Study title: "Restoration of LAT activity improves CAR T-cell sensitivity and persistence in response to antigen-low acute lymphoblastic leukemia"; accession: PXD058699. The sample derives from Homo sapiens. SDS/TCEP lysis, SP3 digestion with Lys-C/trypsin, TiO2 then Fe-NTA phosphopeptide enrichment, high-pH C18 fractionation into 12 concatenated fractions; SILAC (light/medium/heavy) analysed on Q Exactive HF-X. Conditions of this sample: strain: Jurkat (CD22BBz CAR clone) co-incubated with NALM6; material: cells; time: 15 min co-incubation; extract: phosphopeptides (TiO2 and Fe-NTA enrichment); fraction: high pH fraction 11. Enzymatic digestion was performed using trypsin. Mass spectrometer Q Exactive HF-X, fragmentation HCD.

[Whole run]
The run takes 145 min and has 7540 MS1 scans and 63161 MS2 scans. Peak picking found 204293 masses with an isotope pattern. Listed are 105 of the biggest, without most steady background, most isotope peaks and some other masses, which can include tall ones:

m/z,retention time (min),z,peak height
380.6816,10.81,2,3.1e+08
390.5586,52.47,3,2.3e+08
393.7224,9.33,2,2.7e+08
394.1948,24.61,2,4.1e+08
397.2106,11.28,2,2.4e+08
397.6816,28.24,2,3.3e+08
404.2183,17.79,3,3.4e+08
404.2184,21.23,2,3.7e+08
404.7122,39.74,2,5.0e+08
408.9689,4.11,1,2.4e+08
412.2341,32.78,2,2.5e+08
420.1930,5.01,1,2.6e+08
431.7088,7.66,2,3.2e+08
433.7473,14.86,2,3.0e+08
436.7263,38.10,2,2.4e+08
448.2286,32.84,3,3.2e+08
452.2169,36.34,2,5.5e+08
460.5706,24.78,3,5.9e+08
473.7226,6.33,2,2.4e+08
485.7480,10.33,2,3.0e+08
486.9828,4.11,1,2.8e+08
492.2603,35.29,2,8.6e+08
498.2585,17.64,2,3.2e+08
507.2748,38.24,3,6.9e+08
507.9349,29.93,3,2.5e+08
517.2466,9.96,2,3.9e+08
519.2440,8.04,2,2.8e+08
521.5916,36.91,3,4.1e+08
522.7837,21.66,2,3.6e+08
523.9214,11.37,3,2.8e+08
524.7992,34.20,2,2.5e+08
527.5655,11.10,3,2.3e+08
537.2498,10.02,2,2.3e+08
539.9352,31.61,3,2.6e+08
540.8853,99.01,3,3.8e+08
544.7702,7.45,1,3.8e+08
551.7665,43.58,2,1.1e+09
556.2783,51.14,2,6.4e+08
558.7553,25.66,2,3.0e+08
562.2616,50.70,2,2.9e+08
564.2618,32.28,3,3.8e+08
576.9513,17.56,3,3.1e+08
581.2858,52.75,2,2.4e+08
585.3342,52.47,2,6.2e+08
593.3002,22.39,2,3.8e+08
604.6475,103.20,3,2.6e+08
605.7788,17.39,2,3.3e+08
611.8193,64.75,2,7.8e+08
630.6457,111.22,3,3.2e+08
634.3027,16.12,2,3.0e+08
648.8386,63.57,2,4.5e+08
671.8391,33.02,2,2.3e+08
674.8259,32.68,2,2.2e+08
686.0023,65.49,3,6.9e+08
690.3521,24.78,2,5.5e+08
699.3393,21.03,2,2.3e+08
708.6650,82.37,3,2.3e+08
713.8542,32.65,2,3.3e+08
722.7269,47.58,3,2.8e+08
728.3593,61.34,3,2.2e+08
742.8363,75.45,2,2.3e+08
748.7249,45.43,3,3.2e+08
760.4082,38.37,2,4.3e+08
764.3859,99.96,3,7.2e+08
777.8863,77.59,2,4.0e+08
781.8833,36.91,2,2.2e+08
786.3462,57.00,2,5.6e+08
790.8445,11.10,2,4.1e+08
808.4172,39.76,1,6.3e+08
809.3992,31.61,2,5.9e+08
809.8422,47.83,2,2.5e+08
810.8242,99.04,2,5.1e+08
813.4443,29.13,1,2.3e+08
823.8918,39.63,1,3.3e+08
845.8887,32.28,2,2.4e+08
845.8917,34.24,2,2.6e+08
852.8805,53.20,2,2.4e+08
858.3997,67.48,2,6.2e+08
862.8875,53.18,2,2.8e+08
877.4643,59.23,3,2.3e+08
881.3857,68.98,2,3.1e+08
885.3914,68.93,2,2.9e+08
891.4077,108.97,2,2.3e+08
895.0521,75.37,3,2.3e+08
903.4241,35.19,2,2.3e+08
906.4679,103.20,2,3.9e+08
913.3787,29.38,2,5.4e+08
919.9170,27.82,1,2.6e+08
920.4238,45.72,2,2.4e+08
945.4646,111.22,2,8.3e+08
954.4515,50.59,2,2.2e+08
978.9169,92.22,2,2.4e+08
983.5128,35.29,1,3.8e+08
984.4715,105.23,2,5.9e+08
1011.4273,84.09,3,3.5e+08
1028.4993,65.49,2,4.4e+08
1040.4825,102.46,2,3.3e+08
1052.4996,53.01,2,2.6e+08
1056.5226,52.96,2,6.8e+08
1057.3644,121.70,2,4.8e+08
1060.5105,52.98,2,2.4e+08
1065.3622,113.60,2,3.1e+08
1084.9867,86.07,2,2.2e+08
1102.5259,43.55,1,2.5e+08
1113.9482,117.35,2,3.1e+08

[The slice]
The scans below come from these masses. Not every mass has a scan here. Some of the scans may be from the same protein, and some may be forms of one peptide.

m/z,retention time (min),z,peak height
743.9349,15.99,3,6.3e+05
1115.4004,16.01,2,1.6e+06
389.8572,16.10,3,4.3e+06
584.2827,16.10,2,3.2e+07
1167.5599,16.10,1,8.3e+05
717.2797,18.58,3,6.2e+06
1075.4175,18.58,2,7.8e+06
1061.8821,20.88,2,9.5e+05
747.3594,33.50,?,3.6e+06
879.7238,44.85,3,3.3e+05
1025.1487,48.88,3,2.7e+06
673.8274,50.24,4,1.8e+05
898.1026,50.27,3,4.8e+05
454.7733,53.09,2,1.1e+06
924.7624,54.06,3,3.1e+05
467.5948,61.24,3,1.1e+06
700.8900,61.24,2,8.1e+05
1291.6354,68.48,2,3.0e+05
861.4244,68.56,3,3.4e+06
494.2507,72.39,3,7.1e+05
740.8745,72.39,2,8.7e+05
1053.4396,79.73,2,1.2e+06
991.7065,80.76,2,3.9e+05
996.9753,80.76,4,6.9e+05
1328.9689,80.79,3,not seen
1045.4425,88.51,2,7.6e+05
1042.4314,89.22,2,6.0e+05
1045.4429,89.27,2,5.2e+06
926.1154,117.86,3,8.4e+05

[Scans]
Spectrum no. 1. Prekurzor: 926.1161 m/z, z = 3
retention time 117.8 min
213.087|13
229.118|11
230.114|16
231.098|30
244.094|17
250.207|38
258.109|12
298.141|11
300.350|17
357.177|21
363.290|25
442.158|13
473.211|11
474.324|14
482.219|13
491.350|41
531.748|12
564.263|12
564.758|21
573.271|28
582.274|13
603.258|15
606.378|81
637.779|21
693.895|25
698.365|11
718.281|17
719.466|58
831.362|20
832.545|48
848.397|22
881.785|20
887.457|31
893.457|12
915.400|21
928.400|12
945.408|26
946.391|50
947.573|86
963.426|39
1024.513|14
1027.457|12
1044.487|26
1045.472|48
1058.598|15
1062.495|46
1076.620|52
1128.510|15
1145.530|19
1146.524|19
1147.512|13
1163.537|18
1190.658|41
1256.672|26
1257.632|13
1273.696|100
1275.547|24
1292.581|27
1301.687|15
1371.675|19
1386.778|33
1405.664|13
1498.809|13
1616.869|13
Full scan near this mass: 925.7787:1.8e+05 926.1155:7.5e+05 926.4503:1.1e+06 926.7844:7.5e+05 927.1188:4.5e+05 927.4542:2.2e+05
Ion assignments:
250.207 → y2 +VK(+4)
363.290 → y3 +L
491.350 → y4 +Q
606.378 → y5 +D
719.466 → y6 +L
832.545 → y7 +L
947.573 → y8 +D
1076.620 → y9 +E
1190.658 → y10 +N
1371.675 → y11 +T(ph)
258.109 → b2 +QE
848.397 → b7
963.426 → b8 +D
482.219 → b8^2+
1062.495 → b9 +V
531.748 → b9^2+
1163.537 → b10 +T
582.274 → b10^2+
1292.581 → b11 +E
1405.664 → b12 +L
915.400 → b15^2+ +T(ph)NE
474.324 → y4-NH3
1058.598 → y9-H2O
1273.696 → y11-H3PO4
1386.778 → y12-H3PO4
693.895 → y12-H3PO4^2+
1616.869 → y14-H3PO4
603.258 → b5-NH3
718.281 → b6-NH3
831.362 → b7-NH3
945.408 → b8-H2O
946.391 → b8-NH3
473.211 → b8-H2O^2+
1044.487 → b9-H2O
1045.472 → b9-NH3
1145.530 → b10-H2O
1146.524 → b10-NH3
573.271 → b10-H2O^2+
1275.547 → b11-NH3
230.114 → a2
893.457 → p-H3PO4^3+
213.087 → TE-H2O internal
229.118 → DL internal
231.098 → TE internal
244.094 → NE internal
357.177 → LDQ internal
Top hit: QEDK(+4)DDLDVTELT(ph)NEDLLDQLVK(+4)
Match probability: 99%
Lower-ranked matches: none
Protein: Lamina-associated polypeptide 2, isoforms beta/gamma (TMPO, P42167)

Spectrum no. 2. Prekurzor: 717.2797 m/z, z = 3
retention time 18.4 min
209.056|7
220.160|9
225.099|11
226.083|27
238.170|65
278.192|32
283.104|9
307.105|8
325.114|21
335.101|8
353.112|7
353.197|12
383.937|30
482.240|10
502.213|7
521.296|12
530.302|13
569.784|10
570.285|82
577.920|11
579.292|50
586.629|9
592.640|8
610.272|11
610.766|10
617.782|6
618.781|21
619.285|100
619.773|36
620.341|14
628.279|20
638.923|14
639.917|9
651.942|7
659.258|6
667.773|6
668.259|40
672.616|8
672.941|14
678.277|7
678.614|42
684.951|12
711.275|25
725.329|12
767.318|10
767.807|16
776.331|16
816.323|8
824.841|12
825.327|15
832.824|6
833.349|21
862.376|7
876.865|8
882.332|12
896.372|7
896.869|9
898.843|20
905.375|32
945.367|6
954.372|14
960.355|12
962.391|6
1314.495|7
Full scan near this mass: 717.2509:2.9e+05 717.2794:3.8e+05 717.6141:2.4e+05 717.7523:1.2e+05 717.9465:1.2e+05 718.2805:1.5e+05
Ion assignments:
238.170 → y2 +SK(+4)
353.197 → y3 +D
482.240 → y4 +E
725.329 → y6 +NE
767.807 → y12^2+
825.327 → y13^2+ +D
882.332 → y14^2+ +N
954.372 → y16^2+ +GS
220.160 → y2-H2O
617.782 → y10-H3PO4^2+
776.331 → y13-H3PO4^2+
816.323 → y13-H2O^2+
833.349 → y14-H3PO4^2+
876.865 → y15-H3PO4^2+
905.375 → y16-H3PO4^2+
945.367 → y16-H2O^2+
225.099 → b2-H2O
226.083 → b2-NH3
283.104 → b3-NH3
962.391 → b9-H2O
711.275 → p-H2O^3+
Top hit: QNGSNDSDR(+6)YS(ph)DNEEDSK(+4)
Match probability: 90%
Lower-ranked matches: QNGSNDS(ph)DR(+6)YSDNEEDSK(+4) - 5%
Too few site-determining ions to place the modification firmly.
Protein: Lamina-associated polypeptide 2, isoforms beta/gamma (TMPO, P42167)

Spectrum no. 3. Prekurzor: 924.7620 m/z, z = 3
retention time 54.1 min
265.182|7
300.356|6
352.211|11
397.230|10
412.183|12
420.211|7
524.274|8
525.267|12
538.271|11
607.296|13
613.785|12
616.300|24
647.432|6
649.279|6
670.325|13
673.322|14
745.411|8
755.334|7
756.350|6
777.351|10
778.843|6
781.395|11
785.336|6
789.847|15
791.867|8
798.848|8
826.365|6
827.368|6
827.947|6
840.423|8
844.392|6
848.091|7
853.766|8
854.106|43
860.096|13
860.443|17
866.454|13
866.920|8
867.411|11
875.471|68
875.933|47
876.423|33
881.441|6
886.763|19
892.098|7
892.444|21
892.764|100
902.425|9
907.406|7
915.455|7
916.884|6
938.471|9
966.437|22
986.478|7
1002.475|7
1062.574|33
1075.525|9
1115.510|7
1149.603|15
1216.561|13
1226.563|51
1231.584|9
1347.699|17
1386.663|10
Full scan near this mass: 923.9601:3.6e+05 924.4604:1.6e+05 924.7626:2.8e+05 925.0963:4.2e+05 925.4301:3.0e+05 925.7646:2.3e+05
Ion assignments:
986.478 → y9
1115.510 → y10 +E
1216.561 → y11 +T
1386.663 → y13 +GI
778.843 → b13^2+
867.411 → y8-H2O
420.211 → b7-H3PO4^2+
1002.475 → b8-H3PO4
649.279 → b10-H2O^2+
673.322 → b12-H3PO4^2+
892.098 → p-H3PO4^3+
Top hit: R(+6)VEHNQS(ph)YSQAGITETEWTSGSSK(+4)
Match probability: 75%
Lower-ranked matches: R(+6)VEHNQSYS(ph)QAGITETEWTSGSSK(+4) - 10%
Too few site-determining ions to place the modification firmly.
Protein: Lamina-associated polypeptide 2, isoforms beta/gamma (TMPO, P42167)

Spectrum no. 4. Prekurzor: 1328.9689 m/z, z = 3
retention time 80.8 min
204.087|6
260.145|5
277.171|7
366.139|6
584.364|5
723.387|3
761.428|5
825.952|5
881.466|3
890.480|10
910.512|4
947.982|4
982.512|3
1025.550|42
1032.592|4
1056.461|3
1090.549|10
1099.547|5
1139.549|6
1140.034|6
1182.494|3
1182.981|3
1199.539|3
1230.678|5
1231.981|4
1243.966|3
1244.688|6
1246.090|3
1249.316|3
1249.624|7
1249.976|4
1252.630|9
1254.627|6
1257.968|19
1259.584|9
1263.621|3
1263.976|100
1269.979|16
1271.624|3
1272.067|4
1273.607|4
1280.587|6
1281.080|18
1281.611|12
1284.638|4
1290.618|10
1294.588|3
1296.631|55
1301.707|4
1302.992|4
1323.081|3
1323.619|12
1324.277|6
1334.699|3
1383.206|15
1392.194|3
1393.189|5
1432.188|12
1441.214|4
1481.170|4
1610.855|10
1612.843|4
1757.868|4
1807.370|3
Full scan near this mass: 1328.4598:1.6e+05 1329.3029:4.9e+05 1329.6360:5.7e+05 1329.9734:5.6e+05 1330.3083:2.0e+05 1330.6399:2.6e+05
Ion assignments:
723.387 → y9
1032.592 → y12 +PVL
1230.678 → y14 +PT
761.428 → y16^2+ +R(+6)E
825.952 → y17^2+ +E
890.480 → y18^2+ +E
947.982 → y19^2+ +D
1481.170 → y28^2+
277.171 → b2 +NR(+6)
584.364 → b5 +PPL
910.512 → b9
881.466 → y18-H2O^2+
982.512 → y20-H3PO4^2+
1099.547 → y22-H3PO4^2+
1139.549 → y22-H2O^2+
1140.034 → y22-NH3^2+
1294.588 → y25-NH3^2+
1323.081 → y26-NH3^2+
1432.188 → y28-H3PO4^2+
260.145 → b2-NH3
Top hit: NR(+6)PPLPAGTNS(ph)K(+4)GPPDFSS(ph)DEER(+6)EPTPVLGSGAAAAGR(+6)
Match probability: 50%
Lower-ranked matches: NR(+6)PPLPAGTNS(ph)K(+4)GPPDFS(ph)SDEER(+6)EPTPVLGSGAAAAGR(+6) - 30%; something else - 20%
Too few site-determining ions to place the modification firmly.
Protein: Lamina-associated polypeptide 2, isoforms beta/gamma (TMPO, P42167)

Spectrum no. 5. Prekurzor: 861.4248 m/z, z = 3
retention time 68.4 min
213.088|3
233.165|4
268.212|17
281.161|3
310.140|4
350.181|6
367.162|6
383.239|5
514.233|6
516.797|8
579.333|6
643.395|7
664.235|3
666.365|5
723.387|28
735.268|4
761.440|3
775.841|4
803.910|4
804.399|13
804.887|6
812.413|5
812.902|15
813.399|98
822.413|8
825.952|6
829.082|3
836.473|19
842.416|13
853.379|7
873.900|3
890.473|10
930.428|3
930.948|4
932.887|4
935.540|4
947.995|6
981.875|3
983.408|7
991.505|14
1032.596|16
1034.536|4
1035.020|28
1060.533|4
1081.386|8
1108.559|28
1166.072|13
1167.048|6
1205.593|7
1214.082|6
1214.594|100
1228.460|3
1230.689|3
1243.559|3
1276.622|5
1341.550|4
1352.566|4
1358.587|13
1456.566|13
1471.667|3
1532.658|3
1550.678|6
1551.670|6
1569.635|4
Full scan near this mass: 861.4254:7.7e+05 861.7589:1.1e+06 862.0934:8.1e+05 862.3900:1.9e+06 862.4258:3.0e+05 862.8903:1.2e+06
Ion assignments:
579.333 → y7
666.365 → y8 +S
723.387 → y9 +G
836.473 → y10 +L
935.540 → y11 +V
1032.596 → y12 +P
516.797 → y12^2+
1230.689 → y14 +PT
761.440 → y16^2+ +R(+6)E
825.952 → y17^2+ +E
890.473 → y18^2+ +E
947.995 → y19^2+ +D
991.505 → y20^2+ +S
1035.020 → y21^2+ +S
1108.559 → y22^2+ +F
1166.072 → y23^2+ +D
1214.594 → y24^2+ +P
842.416 → y25^3+ +P
367.162 → b4
514.233 → b5 +F
1352.566 → b12
1550.678 → b14 +PT
775.841 → b14^2+
873.900 → b16^2+ +PV
1205.593 → y24-H2O^2+
1532.658 → b14-H2O
213.088 → PD internal
310.140 → PPD internal
1551.670 → b14 M+1
Top hit: GPPDFSSDEER(+6)EPTPVLGSGAAAAGR(+6)
Match probability: 99%
Lower-ranked matches: none
Protein: Lamina-associated polypeptide 2, isoforms beta/gamma (TMPO, P42167)

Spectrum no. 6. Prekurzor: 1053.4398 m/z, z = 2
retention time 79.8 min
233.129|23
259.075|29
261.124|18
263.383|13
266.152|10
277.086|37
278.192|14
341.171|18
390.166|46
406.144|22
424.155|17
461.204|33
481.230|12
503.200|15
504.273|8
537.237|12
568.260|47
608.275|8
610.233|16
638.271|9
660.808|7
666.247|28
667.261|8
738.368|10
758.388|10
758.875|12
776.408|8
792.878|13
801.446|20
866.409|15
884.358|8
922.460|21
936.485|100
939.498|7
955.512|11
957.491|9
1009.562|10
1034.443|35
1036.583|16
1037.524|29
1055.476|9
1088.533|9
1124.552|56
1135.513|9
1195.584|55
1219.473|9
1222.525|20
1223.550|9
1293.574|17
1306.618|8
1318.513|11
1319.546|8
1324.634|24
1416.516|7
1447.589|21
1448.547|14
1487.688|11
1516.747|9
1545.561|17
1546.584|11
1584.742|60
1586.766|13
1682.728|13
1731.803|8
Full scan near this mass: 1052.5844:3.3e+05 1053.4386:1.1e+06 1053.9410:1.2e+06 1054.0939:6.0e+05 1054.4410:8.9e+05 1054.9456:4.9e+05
Ion assignments:
341.171 → y2 +C(cam)R(+6)
666.247 → y5 +SAS(ph)
1034.443 → y9
1135.513 → y10 +T
568.260 → y10^2+
1222.525 → y11 +S
1293.574 → y12 +A
1682.728 → y15 +PYE
277.086 → b2 +EM(ox)
424.155 → b3 +F
884.358 → b7
481.230 → y4-H3PO4
738.368 → y7-H3PO4
936.485 → y9-H3PO4
1037.524 → y10-H3PO4
1124.552 → y11-H3PO4
1195.584 → y12-H3PO4
638.271 → y12-H2O^2+
1324.634 → y13-H3PO4
1487.688 → y14-H3PO4
1584.742 → y15-H3PO4
792.878 → y15-H3PO4^2+
1731.803 → y16-H3PO4
866.409 → y16-H3PO4^2+
259.075 → b2-H2O
406.144 → b3-H2O
503.200 → b4-H2O
233.129 → PY-CO internal
261.124 → PY internal
390.166 → PYE internal
461.204 → PYEA internal
537.237 → FPYE internal
Top hit: EM(ox)FPYEASTPTGISAS(ph)C(cam)R(+6)
Match probability: 95%
Lower-ranked matches: EM(ox)FPYEASTPTGIS(ph)ASC(cam)R(+6) - 5%
Too few site-determining ions to place the modification firmly.
Protein: Lamina-associated polypeptide 2, isoforms beta/gamma (TMPO, P42167)

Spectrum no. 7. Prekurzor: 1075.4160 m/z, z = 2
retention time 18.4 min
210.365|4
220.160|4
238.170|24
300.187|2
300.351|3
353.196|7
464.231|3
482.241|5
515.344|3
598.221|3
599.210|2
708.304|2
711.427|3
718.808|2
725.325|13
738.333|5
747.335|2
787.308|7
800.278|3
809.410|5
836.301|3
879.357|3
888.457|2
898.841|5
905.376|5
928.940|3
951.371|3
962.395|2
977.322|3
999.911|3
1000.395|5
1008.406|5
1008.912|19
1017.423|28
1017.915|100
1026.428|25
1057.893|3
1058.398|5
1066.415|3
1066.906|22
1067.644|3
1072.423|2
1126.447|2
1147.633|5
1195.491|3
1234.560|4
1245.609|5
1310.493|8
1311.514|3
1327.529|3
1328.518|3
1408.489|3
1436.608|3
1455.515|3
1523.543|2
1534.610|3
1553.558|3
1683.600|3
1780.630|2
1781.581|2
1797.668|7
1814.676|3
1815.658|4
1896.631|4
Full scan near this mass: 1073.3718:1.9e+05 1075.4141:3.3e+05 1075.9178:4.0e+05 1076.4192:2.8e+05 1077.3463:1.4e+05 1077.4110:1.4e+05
The same neutral mass as scan 2, in a different charge state and at about the same time. The peaks in common include that scan's y2, y3, y4 and y6.
Ion assignments:
238.170 → y2 +SK(+4)
353.196 → y3 +D
482.241 → y4 +E
725.325 → y6 +NE
1534.610 → y12
1310.493 → b11
220.160 → y2-H2O
464.231 → y4-H2O
708.304 → y6-NH3
1072.423 → y9-H3PO4
1234.560 → y10-H3PO4
1436.608 → y12-H3PO4
718.808 → y12-H3PO4^2+
905.376 → y16-H3PO4^2+
598.221 → b6-H2O
599.210 → b6-NH3
800.278 → b8-H2O
962.395 → b9-H2O
1126.447 → b10-NH3
1327.529 → b12-H3PO4
1408.489 → b12-NH3
1780.630 → b15-NH3
1814.676 → b16-H3PO4
951.371 → b17-H3PO4^2+
1026.428 → p-H3PO4^2+
1066.415 → p-H2O^2+
1066.906 → p-NH3^2+
Top hit: QNGSNDSDR(+6)YS(ph)DNEEDSK(+4)
Match probability: 90%
Lower-ranked matches: QNGSNDS(ph)DR(+6)YSDNEEDSK(+4) - 10%
Too few site-determining ions to place the modification firmly.
Protein: Lamina-associated polypeptide 2, isoforms beta/gamma (TMPO, P42167)

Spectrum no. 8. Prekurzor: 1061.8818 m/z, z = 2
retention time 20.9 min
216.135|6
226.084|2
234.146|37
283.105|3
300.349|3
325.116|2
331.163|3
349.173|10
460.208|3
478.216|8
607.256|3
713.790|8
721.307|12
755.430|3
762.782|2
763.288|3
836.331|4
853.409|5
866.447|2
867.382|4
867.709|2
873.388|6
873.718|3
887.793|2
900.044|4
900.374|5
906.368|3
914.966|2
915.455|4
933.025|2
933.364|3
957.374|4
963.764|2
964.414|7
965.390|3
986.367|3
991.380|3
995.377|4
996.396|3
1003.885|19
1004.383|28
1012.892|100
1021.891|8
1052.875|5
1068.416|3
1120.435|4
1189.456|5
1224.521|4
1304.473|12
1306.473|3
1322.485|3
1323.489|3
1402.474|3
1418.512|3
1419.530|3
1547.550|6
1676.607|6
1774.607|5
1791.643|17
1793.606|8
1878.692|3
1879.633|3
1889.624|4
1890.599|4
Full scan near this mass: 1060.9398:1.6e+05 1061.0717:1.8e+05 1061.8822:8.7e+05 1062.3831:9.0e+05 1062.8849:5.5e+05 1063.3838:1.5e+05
Ion assignments:
234.146 → y2 +SK
349.173 → y3 +D
478.216 → y4 +E
607.256 → y5 +E
721.307 → y6 +N
836.331 → y7 +D
1322.485 → y10 +RYS(ph)
762.782 → y12^2+ +SD
226.084 → b2 +(pyro)-QN
283.105 → b3 +G
957.374 → b9
1120.435 → b10 +Y
1402.474 → b12 +S(ph)D
1774.607 → b15 +NEE
887.793 → b15^2+
1889.624 → b16 +D
216.135 → y2-H2O
331.163 → y3-H2O
460.208 → y4-H2O
1068.416 → y9-H3PO4
1224.521 → y10-H3PO4
1419.530 → y11-H2O
713.790 → y12-H3PO4^2+
1189.456 → b11-H3PO4
1304.473 → b12-H3PO4
1418.512 → b13-H3PO4
1547.550 → b14-H3PO4
1676.607 → b15-H3PO4
1791.643 → b16-H3PO4
1878.692 → b17-H3PO4
1012.892 → p-H3PO4^2+
1052.875 → p-H2O^2+
763.288 → y12^2+ M+1
1323.489 → y10 M+1
Top hit: (pyro)-QNGSNDSDRYS(ph)DNEEDSK
Match probability: 99%
Lower-ranked matches: none
Protein: Lamina-associated polypeptide 2, isoforms beta/gamma (TMPO, P42167)

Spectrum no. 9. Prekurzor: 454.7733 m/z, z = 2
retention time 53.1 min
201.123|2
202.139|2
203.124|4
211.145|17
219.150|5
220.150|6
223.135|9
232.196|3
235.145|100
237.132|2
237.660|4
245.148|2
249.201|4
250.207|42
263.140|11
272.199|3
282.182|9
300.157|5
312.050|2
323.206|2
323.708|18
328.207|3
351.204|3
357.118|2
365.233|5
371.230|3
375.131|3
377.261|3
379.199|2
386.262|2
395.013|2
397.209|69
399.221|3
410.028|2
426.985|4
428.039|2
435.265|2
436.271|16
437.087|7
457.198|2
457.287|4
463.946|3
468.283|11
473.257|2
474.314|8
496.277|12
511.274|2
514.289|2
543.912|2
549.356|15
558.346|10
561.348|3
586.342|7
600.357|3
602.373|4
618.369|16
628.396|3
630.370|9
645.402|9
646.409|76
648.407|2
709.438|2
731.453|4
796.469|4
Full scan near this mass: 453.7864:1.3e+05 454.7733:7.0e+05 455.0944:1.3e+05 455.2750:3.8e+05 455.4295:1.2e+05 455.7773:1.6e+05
Ion assignments:
250.207 → y2 +VK(+4)
365.233 → y3 +D
436.271 → y4 +A
549.356 → y5 +L
646.409 → y6 +P
323.708 → y6^2+
263.140 → b2 +YV
232.196 → y2-H2O
628.396 → y6-H2O
235.145 → a2
211.145 → PL internal
282.182 → PLA internal
300.157 → LAD internal
397.209 → PLAD internal
496.277 → PLADV internal
Top hit: YVPLADVK(+4)
Match probability: 99%
Lower-ranked matches: none
Protein: Lamina-associated polypeptide 2, isoforms beta/gamma (TMPO, P42167)

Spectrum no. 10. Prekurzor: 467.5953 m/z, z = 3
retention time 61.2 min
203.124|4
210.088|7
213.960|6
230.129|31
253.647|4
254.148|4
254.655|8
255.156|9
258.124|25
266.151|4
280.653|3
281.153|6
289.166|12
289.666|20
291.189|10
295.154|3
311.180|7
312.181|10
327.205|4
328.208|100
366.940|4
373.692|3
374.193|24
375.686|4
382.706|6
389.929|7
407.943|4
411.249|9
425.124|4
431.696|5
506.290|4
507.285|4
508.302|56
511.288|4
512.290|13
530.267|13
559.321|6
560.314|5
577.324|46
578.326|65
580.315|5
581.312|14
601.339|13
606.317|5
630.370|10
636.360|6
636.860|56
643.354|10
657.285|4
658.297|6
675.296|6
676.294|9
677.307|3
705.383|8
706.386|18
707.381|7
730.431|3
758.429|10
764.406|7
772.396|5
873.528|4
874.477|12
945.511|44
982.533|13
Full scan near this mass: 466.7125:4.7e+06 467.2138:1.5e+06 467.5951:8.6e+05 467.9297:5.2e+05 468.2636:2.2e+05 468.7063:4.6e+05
Ion assignments:
328.208 → y2 +FR(+6)
530.267 → y4 +SD
643.354 → y5 +L
772.396 → y6 +E
982.533 → y8 +PL
601.339 → y10^2+ +GR(+6)
636.860 → y11^2+ +A
758.429 → b8
311.180 → y2-NH3
730.431 → a8
291.189 → AGR(+6) internal
Top hit: GAAGR(+6)PLELSDFR(+6)
Match probability: 99%
Lower-ranked matches: none
Protein: Lamina-associated polypeptide 2, isoforms beta/gamma (TMPO, P42167)

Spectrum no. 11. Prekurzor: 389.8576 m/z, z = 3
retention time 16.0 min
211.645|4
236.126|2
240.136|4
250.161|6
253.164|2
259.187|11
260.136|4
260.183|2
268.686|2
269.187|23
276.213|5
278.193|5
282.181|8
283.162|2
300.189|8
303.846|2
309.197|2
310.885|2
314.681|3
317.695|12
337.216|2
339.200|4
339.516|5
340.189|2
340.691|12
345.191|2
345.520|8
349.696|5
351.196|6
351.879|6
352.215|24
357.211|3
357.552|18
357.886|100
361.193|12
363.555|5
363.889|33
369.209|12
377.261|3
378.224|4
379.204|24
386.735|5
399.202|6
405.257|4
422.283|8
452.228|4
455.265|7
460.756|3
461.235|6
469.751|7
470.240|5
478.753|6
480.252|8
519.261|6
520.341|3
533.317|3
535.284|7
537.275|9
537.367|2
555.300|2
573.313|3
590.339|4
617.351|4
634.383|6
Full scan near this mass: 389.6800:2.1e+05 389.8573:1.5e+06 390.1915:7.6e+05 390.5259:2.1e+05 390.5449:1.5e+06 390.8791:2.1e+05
Ion assignments:
276.213 → b2 +LR(+6)
405.257 → b3 +E
533.317 → b4 +Q
590.339 → b5 +G
250.161 → y2-H3PO4
379.204 → y3-H3PO4
480.252 → y4-H3PO4
537.275 → y5-H3PO4
478.753 → y8-H3PO4^2+
259.187 → b2-NH3
573.313 → b5-NH3
377.261 → a3
Top hit: LR(+6)EQGTES(ph)R(+6)
Match probability: 95%
Lower-ranked matches: none
Protein: Lamina-associated polypeptide 2, isoforms beta/gamma (TMPO, P42167)

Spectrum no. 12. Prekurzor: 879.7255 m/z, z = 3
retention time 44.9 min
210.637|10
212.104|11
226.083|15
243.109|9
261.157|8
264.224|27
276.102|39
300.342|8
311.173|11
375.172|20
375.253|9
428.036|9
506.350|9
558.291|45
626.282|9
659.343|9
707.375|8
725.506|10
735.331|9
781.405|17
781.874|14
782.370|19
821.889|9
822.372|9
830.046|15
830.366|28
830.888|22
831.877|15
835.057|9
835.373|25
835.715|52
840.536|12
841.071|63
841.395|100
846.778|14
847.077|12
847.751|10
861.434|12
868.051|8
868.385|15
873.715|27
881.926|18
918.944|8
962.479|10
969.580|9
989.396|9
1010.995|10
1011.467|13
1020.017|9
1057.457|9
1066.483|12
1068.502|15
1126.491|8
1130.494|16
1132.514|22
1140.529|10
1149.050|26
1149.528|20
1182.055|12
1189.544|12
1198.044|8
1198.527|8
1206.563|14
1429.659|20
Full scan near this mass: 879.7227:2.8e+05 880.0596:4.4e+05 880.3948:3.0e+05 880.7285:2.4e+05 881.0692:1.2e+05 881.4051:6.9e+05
Ion assignments:
264.224 → y2 +LK(+4)
506.350 → y4 +IE
725.506 → y6 +SK(+4)
840.536 → y7 +D
969.580 → y8 +E
1011.467 → y16^2+
1198.044 → y20^2+
243.109 → b2 +QN
375.253 → y3-H2O
962.479 → y16-H3PO4^2+
1020.017 → y17-H3PO4^2+
1149.050 → y20-H3PO4^2+
1189.544 → y20-NH3^2+
226.083 → b2-NH3
847.077 → p-H3PO4^3+
873.715 → p-H2O^3+
Top hit: QNGSNDSDR(+6)YS(ph)DNEEDSK(+4)IELK(+4)
Match probability: 50%
Lower-ranked matches: QNGSNDS(ph)DR(+6)YSDNEEDSK(+4)IELK(+4) - 40%
Too few site-determining ions to place the modification firmly.
Protein: Lamina-associated polypeptide 2, isoforms beta/gamma (TMPO, P42167)

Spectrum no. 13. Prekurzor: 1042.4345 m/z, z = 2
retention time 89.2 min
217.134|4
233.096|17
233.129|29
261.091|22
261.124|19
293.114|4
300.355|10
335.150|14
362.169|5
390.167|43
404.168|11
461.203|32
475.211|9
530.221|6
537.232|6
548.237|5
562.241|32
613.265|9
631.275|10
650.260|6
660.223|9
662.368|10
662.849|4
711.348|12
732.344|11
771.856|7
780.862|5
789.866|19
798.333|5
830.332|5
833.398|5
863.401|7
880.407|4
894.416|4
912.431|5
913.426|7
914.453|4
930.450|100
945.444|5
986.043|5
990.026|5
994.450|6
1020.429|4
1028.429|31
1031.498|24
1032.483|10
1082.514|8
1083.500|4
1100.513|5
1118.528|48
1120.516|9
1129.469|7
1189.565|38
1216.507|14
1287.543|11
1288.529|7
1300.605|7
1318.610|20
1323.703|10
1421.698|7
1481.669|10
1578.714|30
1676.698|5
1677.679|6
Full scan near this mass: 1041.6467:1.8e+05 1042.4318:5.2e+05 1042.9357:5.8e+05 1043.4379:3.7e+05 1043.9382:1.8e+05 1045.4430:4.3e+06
Ion assignments:
335.150 → y2 +C(cam)R
660.223 → y5 +SAS(ph)
830.332 → y7 +GI
1028.429 → y9 +PT
1129.469 → y10 +T
1216.507 → y11 +S
1287.543 → y12 +A
1676.698 → y15 +PYE
261.091 → b2 +EM
404.168 → y3-H3PO4
475.211 → y4-H3PO4
562.241 → y5-H3PO4
732.344 → y7-H3PO4
833.398 → y8-H3PO4
930.450 → y9-H3PO4
1031.498 → y10-H3PO4
1118.528 → y11-H3PO4
1189.565 → y12-H3PO4
1318.610 → y13-H3PO4
1481.669 → y14-H3PO4
1578.714 → y15-H3PO4
789.866 → y15-H3PO4^2+
863.401 → y16-H3PO4^2+
650.260 → b5-H2O
233.096 → a2
233.129 → PY-CO internal
261.124 → PY internal
293.114 → YE internal
390.167 → PYE internal
461.203 → PYEA internal
537.232 → FPYE internal
548.237 → PYEAS internal
Top hit: EMFPYEASTPTGISAS(ph)C(cam)R
Match probability: 98%
Lower-ranked matches: none
Protein: Lamina-associated polypeptide 2, isoforms beta/gamma (TMPO, P42167)

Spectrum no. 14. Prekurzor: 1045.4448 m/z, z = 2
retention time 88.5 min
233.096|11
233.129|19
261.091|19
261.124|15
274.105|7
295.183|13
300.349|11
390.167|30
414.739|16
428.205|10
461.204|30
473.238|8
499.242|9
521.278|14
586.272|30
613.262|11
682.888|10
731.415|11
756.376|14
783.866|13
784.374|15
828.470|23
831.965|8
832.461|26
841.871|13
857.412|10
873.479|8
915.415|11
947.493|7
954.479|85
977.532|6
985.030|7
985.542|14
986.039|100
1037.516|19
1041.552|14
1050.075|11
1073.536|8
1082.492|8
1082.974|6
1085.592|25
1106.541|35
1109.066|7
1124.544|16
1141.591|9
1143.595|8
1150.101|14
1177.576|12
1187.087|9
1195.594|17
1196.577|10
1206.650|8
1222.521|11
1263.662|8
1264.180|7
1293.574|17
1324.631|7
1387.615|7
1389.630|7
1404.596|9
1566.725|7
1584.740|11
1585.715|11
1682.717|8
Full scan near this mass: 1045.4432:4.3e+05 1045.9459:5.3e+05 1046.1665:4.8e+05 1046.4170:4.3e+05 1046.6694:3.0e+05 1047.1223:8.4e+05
Against scan 13, the neutral mass is about 6.02 Da heavier. The peaks in common include scan 13's b2. Moved by the same mass: that scan's y11 to 1222.521, y12 to 1293.574, y15 to 1682.717.
Ion assignments:
428.205 → y3 +SC(cam)R(+6)
499.242 → y4 +A
586.272 → y5 +S
756.376 → y7 +GI
857.412 → y8 +T
954.479 → y9 +P
1222.521 → y11 +ST(ph)
1293.574 → y12 +A
1682.717 → y15 +PYE
841.871 → y15^2+
915.415 → y16^2+ +F
261.091 → b2 +EM
1037.516 → y10-H3PO4
1124.544 → y11-H3PO4
1195.594 → y12-H3PO4
1324.631 → y13-H3PO4
1404.596 → y13-H2O
1584.740 → y15-H3PO4
233.096 → a2
390.167 → PYE internal
461.204 → PYEA internal
Top hit: EMFPYEAST(ph)PTGISASC(cam)R(+6)
Match probability: 95%
Lower-ranked matches: none
Protein: Lamina-associated polypeptide 2, isoforms beta/gamma (TMPO, P42167)

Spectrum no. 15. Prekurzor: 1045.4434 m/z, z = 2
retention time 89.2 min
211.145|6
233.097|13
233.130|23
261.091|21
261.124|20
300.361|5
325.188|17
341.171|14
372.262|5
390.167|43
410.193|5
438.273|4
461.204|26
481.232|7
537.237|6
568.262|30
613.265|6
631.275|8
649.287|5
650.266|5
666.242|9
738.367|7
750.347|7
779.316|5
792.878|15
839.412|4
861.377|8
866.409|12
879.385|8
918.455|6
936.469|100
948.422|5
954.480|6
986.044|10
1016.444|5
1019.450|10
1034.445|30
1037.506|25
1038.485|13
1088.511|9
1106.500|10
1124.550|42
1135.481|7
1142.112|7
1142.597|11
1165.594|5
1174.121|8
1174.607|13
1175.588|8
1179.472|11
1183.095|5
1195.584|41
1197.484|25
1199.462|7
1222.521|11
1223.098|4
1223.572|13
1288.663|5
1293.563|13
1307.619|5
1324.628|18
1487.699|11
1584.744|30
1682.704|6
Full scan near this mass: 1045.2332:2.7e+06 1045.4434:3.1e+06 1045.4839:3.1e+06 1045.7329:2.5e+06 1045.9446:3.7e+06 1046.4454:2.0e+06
Same precursor as scan 14. A modification may sit on another residue here, which would move the fragments between the two sites. The peaks in common include scan 14's b2, y11, y12 and y15.
Ion assignments:
341.171 → y2 +C(cam)R(+6)
666.242 → y5 +SAS(ph)
779.316 → y6 +I
1034.445 → y9 +PTG
1135.481 → y10 +T
1222.521 → y11 +S
1293.563 → y12 +A
1682.704 → y15 +PYE
261.091 → b2 +EM
410.193 → y3-H3PO4
481.232 → y4-H3PO4
568.262 → y5-H3PO4
738.367 → y7-H3PO4
839.412 → y8-H3PO4
936.469 → y9-H3PO4
1016.444 → y9-H2O
1037.506 → y10-H3PO4
1124.550 → y11-H3PO4
1195.584 → y12-H3PO4
1324.628 → y13-H3PO4
1487.699 → y14-H3PO4
1584.744 → y15-H3PO4
792.878 → y15-H3PO4^2+
866.409 → y16-H3PO4^2+
650.266 → b5-H2O
233.097 → a2
233.130 → PY-CO internal
261.124 → PY internal
390.167 → PYE internal
461.204 → PYEA internal
537.237 → FPYE internal
649.287 → PYEAST internal
Top hit: EMFPYEASTPTGISAS(ph)C(cam)R(+6)
Match probability: 98%
Lower-ranked matches: none
Protein: Lamina-associated polypeptide 2, isoforms beta/gamma (TMPO, P42167)

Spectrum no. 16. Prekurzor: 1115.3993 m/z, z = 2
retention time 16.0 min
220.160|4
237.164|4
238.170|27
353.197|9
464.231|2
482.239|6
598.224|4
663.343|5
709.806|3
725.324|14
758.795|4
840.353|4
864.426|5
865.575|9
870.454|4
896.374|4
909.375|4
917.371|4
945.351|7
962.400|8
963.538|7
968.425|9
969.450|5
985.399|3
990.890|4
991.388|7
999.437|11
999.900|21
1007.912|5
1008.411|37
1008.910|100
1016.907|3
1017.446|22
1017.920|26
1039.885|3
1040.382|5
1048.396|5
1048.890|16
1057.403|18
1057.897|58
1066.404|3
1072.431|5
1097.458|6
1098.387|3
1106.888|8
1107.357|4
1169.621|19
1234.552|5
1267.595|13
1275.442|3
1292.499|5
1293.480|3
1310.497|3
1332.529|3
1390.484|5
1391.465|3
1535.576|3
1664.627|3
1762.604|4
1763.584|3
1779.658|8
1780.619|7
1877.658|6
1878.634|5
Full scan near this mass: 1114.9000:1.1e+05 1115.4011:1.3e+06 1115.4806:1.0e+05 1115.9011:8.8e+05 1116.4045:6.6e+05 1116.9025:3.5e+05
Against scan 7, the neutral mass is about 79.97 Da heavier. Shared peaks include that scan's y2, y3, y4 and y6.
Ion assignments:
238.170 → y2 +SK(+4)
353.197 → y3 +D
482.239 → y4 +E
725.324 → y6 +NE
840.353 → y7 +D
1332.529 → y10 +R(+6)YS(ph)
220.160 → y2-H2O
464.231 → y4-H2O
909.375 → y8-H3PO4
1072.431 → y9-H3PO4
1234.552 → y10-H3PO4
758.795 → y12-H3PO4^2+
945.351 → y16-H3PO4^2+
598.224 → b6-H2O
962.400 → b9-H3PO4
1066.404 → p-H3PO4^2+
1106.888 → p-NH3^2+
Top hit: QNGSNDS(ph)DR(+6)YS(ph)DNEEDSK(+4)
Match probability: 85%
Lower-ranked matches: QNGS(ph)NDSDR(+6)YS(ph)DNEEDSK(+4) - 15%
Too few site-determining ions to place the modification firmly.
Protein: Lamina-associated polypeptide 2, isoforms beta/gamma (TMPO, P42167)

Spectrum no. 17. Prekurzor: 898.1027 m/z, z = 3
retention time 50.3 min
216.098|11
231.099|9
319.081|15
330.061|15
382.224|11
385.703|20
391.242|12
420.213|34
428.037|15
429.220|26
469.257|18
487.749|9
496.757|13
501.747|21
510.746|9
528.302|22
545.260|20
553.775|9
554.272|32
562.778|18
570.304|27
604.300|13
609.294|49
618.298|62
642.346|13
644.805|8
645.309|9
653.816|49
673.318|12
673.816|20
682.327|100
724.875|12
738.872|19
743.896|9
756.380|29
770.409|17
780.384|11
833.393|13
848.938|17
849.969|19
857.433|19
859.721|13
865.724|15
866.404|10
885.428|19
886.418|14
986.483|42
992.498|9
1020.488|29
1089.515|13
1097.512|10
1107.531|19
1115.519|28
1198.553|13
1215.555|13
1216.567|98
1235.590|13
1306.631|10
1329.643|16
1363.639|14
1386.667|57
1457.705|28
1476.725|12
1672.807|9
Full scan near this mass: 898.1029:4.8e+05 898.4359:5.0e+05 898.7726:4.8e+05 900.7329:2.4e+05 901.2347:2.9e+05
Ion assignments:
382.224 → y4
469.257 → y5 +S
570.304 → y6 +T
756.380 → y7 +W
885.428 → y8 +E
986.483 → y9 +T
1115.519 → y10 +E
1216.567 → y11 +T
1329.643 → y12 +I
1386.667 → y13 +G
1457.705 → y14 +A
1672.807 → y16 +SQ
391.242 → b3 +R(+6)VE
528.302 → b4 +H
642.346 → b5 +N
770.409 → b6 +Q
385.703 → b6^2+
857.433 → b7 +S
429.220 → b7^2+
1020.488 → b8 +Y
510.746 → b8^2+
1107.531 → b9 +S
554.272 → b9^2+
1235.590 → b10 +Q
618.298 → b10^2+
1306.631 → b11 +A
653.816 → b11^2+
1363.639 → b12 +G
682.327 → b12^2+
1476.725 → b13 +I
738.872 → b13^2+
1097.512 → y10-H2O
1198.553 → y11-H2O
420.213 → b7-H2O^2+
501.747 → b8-H2O^2+
1089.515 → b9-H2O
545.260 → b9-H2O^2+
609.294 → b10-H2O^2+
644.805 → b11-H2O^2+
645.309 → b11-NH3^2+
673.318 → b12-H2O^2+
673.816 → b12-NH3^2+
780.384 → b14-H2O^2+
992.498 → a8
216.098 → QS internal
231.099 → TE internal
Top hit: R(+6)VEHNQSYSQAGITETEWTSGSSK(+4)
Match probability: 99%
Lower-ranked matches: none
Protein: Lamina-associated polypeptide 2, isoforms beta/gamma (TMPO, P42167)

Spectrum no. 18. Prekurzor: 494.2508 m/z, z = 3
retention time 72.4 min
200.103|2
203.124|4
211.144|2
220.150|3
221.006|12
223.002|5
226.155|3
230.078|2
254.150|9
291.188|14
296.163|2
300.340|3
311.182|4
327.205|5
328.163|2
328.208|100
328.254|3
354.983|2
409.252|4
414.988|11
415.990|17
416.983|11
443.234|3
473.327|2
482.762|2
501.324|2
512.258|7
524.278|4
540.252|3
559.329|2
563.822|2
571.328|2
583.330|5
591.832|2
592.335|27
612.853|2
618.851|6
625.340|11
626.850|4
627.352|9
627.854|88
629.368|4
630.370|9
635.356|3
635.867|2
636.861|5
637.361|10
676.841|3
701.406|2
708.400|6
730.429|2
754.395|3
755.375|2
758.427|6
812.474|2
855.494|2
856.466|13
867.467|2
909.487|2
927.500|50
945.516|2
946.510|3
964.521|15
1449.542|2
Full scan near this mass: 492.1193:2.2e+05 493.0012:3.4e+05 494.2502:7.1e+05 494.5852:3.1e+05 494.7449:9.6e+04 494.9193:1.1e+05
Compared with scan 10, the neutral mass is about 79.97 Da heavier. Recurring here: scan 10's b8 and y2. Moved by the same mass, divided by the ion's charge: that scan's y11^2+ to 676.841.
Ion assignments:
328.208 → y2 +FR(+6)
443.234 → y3 +D
676.841 → y11^2+
200.103 → b3 +GAA
758.427 → b8
311.182 → y2-NH3
512.258 → y4-H3PO4
625.340 → y5-H3PO4
867.467 → y7-H3PO4
964.521 → y8-H3PO4
482.762 → y8-H3PO4^2+
563.822 → y9-H3PO4^2+
592.335 → y10-H3PO4^2+
627.854 → y11-H3PO4^2+
730.429 → a8
211.144 → PL internal
220.150 → GR(+6) internal
291.188 → AGR(+6) internal
Top hit: GAAGR(+6)PLELS(ph)DFR(+6)
Match probability: 99%
Lower-ranked matches: none
Protein: Lamina-associated polypeptide 2, isoforms beta/gamma (TMPO, P42167)

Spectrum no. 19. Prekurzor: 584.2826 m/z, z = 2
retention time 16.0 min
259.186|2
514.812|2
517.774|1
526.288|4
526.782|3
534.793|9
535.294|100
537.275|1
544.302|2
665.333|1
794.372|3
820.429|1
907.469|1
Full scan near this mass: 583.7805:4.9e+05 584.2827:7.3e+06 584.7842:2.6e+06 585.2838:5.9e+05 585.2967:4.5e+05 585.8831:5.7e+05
Ion assignments:
820.429 → b7
537.275 → y5-H3PO4
665.333 → y6-H3PO4
794.372 → y7-H3PO4
259.186 → b2-NH3
535.294 → p-H3PO4^2+
Top hit: LR(+6)EQGTES(ph)R(+6)
Match probability: 90%
Lower-ranked matches: none
Protein: Lamina-associated polypeptide 2, isoforms beta/gamma (TMPO, P42167)

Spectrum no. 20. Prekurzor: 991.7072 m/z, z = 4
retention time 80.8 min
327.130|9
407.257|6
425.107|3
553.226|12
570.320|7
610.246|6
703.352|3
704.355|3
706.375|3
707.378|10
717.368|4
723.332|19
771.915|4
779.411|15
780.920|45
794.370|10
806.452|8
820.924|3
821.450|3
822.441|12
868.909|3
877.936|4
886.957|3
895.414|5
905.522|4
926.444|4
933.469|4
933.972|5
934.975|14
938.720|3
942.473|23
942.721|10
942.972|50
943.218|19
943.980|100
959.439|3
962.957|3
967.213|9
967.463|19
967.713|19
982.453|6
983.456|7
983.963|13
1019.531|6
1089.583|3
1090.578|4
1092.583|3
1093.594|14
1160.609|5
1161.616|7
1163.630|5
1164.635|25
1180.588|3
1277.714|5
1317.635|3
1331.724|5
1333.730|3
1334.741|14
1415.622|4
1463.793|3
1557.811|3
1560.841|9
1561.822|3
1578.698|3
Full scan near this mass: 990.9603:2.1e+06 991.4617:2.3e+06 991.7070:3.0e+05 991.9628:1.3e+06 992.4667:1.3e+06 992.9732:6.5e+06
Ion assignments:
717.368 → y9
1019.531 → b10
933.469 → y19-NH3^2+
967.213 → p-H3PO4^4+
933.972 → y19-NH3^2+ M+1
967.463 → p-H3PO4^4+ M+1
967.713 → p-H3PO4^4+ M+2
Top hit: NRPPLPAGTN(deam)S(ph)KGPPDFS(ph)SDEEREPTPVLGSGAAAAGR
Match probability: 20%
Lower-ranked matches: N(deam)RPPLPAGTNS(ph)KGPPDFS(ph)SDEEREPTPVLGSGAAAAGR - 20%; something else - 60%
Protein: Lamina-associated polypeptide 2, isoforms beta/gamma (TMPO, P42167), if the peptide is right

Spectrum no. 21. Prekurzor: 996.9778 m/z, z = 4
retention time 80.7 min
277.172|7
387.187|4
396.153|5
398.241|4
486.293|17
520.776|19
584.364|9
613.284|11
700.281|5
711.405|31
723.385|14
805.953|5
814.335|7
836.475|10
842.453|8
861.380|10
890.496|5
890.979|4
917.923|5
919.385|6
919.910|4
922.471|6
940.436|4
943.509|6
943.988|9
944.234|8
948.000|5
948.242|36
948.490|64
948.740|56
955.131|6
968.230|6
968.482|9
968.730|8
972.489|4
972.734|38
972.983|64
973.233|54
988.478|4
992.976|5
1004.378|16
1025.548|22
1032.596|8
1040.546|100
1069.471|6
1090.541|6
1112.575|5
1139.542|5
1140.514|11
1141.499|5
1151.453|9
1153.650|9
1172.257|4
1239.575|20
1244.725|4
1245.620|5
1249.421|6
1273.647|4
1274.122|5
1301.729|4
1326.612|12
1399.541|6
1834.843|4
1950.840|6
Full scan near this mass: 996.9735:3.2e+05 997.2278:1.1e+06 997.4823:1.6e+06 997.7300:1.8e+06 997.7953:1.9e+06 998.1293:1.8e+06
Ion assignments:
723.385 → y9
836.475 → y10 +L
1032.596 → y12 +PV
948.000 → y19^2+
277.172 → b2 +NR(+6)
584.364 → b5 +PPL
1139.542 → y22-H3PO4^2+
972.489 → p-H3PO4^4+
Top hit: NR(+6)PPLPAGTNSK(+4)GPPDFS(ph)S(ph)DEER(+6)EPTPVLGSGAAAAGR(+6)
Match probability: 10%
Lower-ranked matches: NR(+6)PPLPAGTNSK(+4)GPPDFSS(ph)DEER(+6)EPT(ph)PVLGSGAAAAGR(+6) - 10%; NR(+6)PPLPAGTNS(ph)K(+4)GPPDFSS(ph)DEER(+6)EPTPVLGSGAAAAGR(+6) - 5%; NR(+6)PPLPAGTNSK(+4)GPPDFS(ph)SDEER(+6)EPT(ph)PVLGSGAAAAGR(+6) - 5%; something else - 70%
Too few site-determining ions to place the modification firmly.
Protein: Lamina-associated polypeptide 2, isoforms beta/gamma (TMPO, P42167), if the peptide is right

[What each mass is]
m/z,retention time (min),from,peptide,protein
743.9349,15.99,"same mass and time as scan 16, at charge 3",QNGSNDS(ph)DR(+6)YS(ph)DNEEDSK(+4) (site uncertain),TMPO
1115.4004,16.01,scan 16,QNGSNDS(ph)DR(+6)YS(ph)DNEEDSK(+4) (site uncertain),TMPO
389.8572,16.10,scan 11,LR(+6)EQGTES(ph)R(+6),TMPO
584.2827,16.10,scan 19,LR(+6)EQGTES(ph)R(+6),TMPO
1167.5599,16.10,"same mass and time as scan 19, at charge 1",LR(+6)EQGTES(ph)R(+6),TMPO
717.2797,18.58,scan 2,QNGSNDSDR(+6)YS(ph)DNEEDSK(+4) (site uncertain),TMPO
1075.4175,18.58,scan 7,QNGSNDSDR(+6)YS(ph)DNEEDSK(+4) (site uncertain),TMPO
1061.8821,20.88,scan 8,(pyro)-QNGSNDSDRYS(ph)DNEEDSK,TMPO
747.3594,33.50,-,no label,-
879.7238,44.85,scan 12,QNGSNDSDR(+6)YS(ph)DNEEDSK(+4)IELK(+4) (site uncertain),TMPO
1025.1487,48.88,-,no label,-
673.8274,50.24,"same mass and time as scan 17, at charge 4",R(+6)VEHNQSYSQAGITETEWTSGSSK(+4),TMPO
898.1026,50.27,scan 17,R(+6)VEHNQSYSQAGITETEWTSGSSK(+4),TMPO
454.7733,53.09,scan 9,YVPLADVK(+4),TMPO
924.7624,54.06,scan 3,R(+6)VEHNQS(ph)YSQAGITETEWTSGSSK(+4) (site uncertain),TMPO
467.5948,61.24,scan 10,GAAGR(+6)PLELSDFR(+6),TMPO
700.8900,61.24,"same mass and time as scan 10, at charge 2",GAAGR(+6)PLELSDFR(+6),TMPO
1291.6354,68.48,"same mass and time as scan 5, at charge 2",GPPDFSSDEER(+6)EPTPVLGSGAAAAGR(+6),TMPO
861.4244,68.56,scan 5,GPPDFSSDEER(+6)EPTPVLGSGAAAAGR(+6),TMPO
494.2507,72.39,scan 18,GAAGR(+6)PLELS(ph)DFR(+6),TMPO
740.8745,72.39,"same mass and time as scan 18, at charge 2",GAAGR(+6)PLELS(ph)DFR(+6),TMPO
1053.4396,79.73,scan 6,EM(ox)FPYEASTPTGISAS(ph)C(cam)R(+6) (site uncertain),TMPO
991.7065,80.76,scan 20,NRPPLPAGTN(deam)S(ph)KGPPDFS(ph)SDEEREPTPVLGSGAAAAGR (only a guess),"TMPO, if the peptide is right"
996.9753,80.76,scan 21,NR(+6)PPLPAGTNSK(+4)GPPDFS(ph)S(ph)DEER(+6)EPTPVLGSGAAAAGR(+6) (only a guess),"TMPO, if the peptide is right"
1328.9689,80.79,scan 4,NR(+6)PPLPAGTNS(ph)K(+4)GPPDFSS(ph)DEER(+6)EPTPVLGSGAAAAGR(+6) (site uncertain),TMPO
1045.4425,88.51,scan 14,EMFPYEAST(ph)PTGISASC(cam)R(+6),TMPO
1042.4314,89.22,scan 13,EMFPYEASTPTGISAS(ph)C(cam)R,TMPO
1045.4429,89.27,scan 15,EMFPYEASTPTGISAS(ph)C(cam)R(+6),TMPO
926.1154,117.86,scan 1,QEDK(+4)DDLDVTELT(ph)NEDLLDQLVK(+4),TMPO

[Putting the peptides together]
- Scans 1, 2, 3, 4, 5, 6, 7, 8, 9, 10, 11, 12, 13, 14, 15, 16, 17, 18 and 19: 10 peptides of Lamina-associated polypeptide 2, isoforms beta/gamma (TMPO, P42167). These scans cover residues 49-86, 104-126, 149-157, 174-195, 216-239, 347-364, 369-381 and 394-401 of its 454 residues. Scans 20 and 21 may belong here too.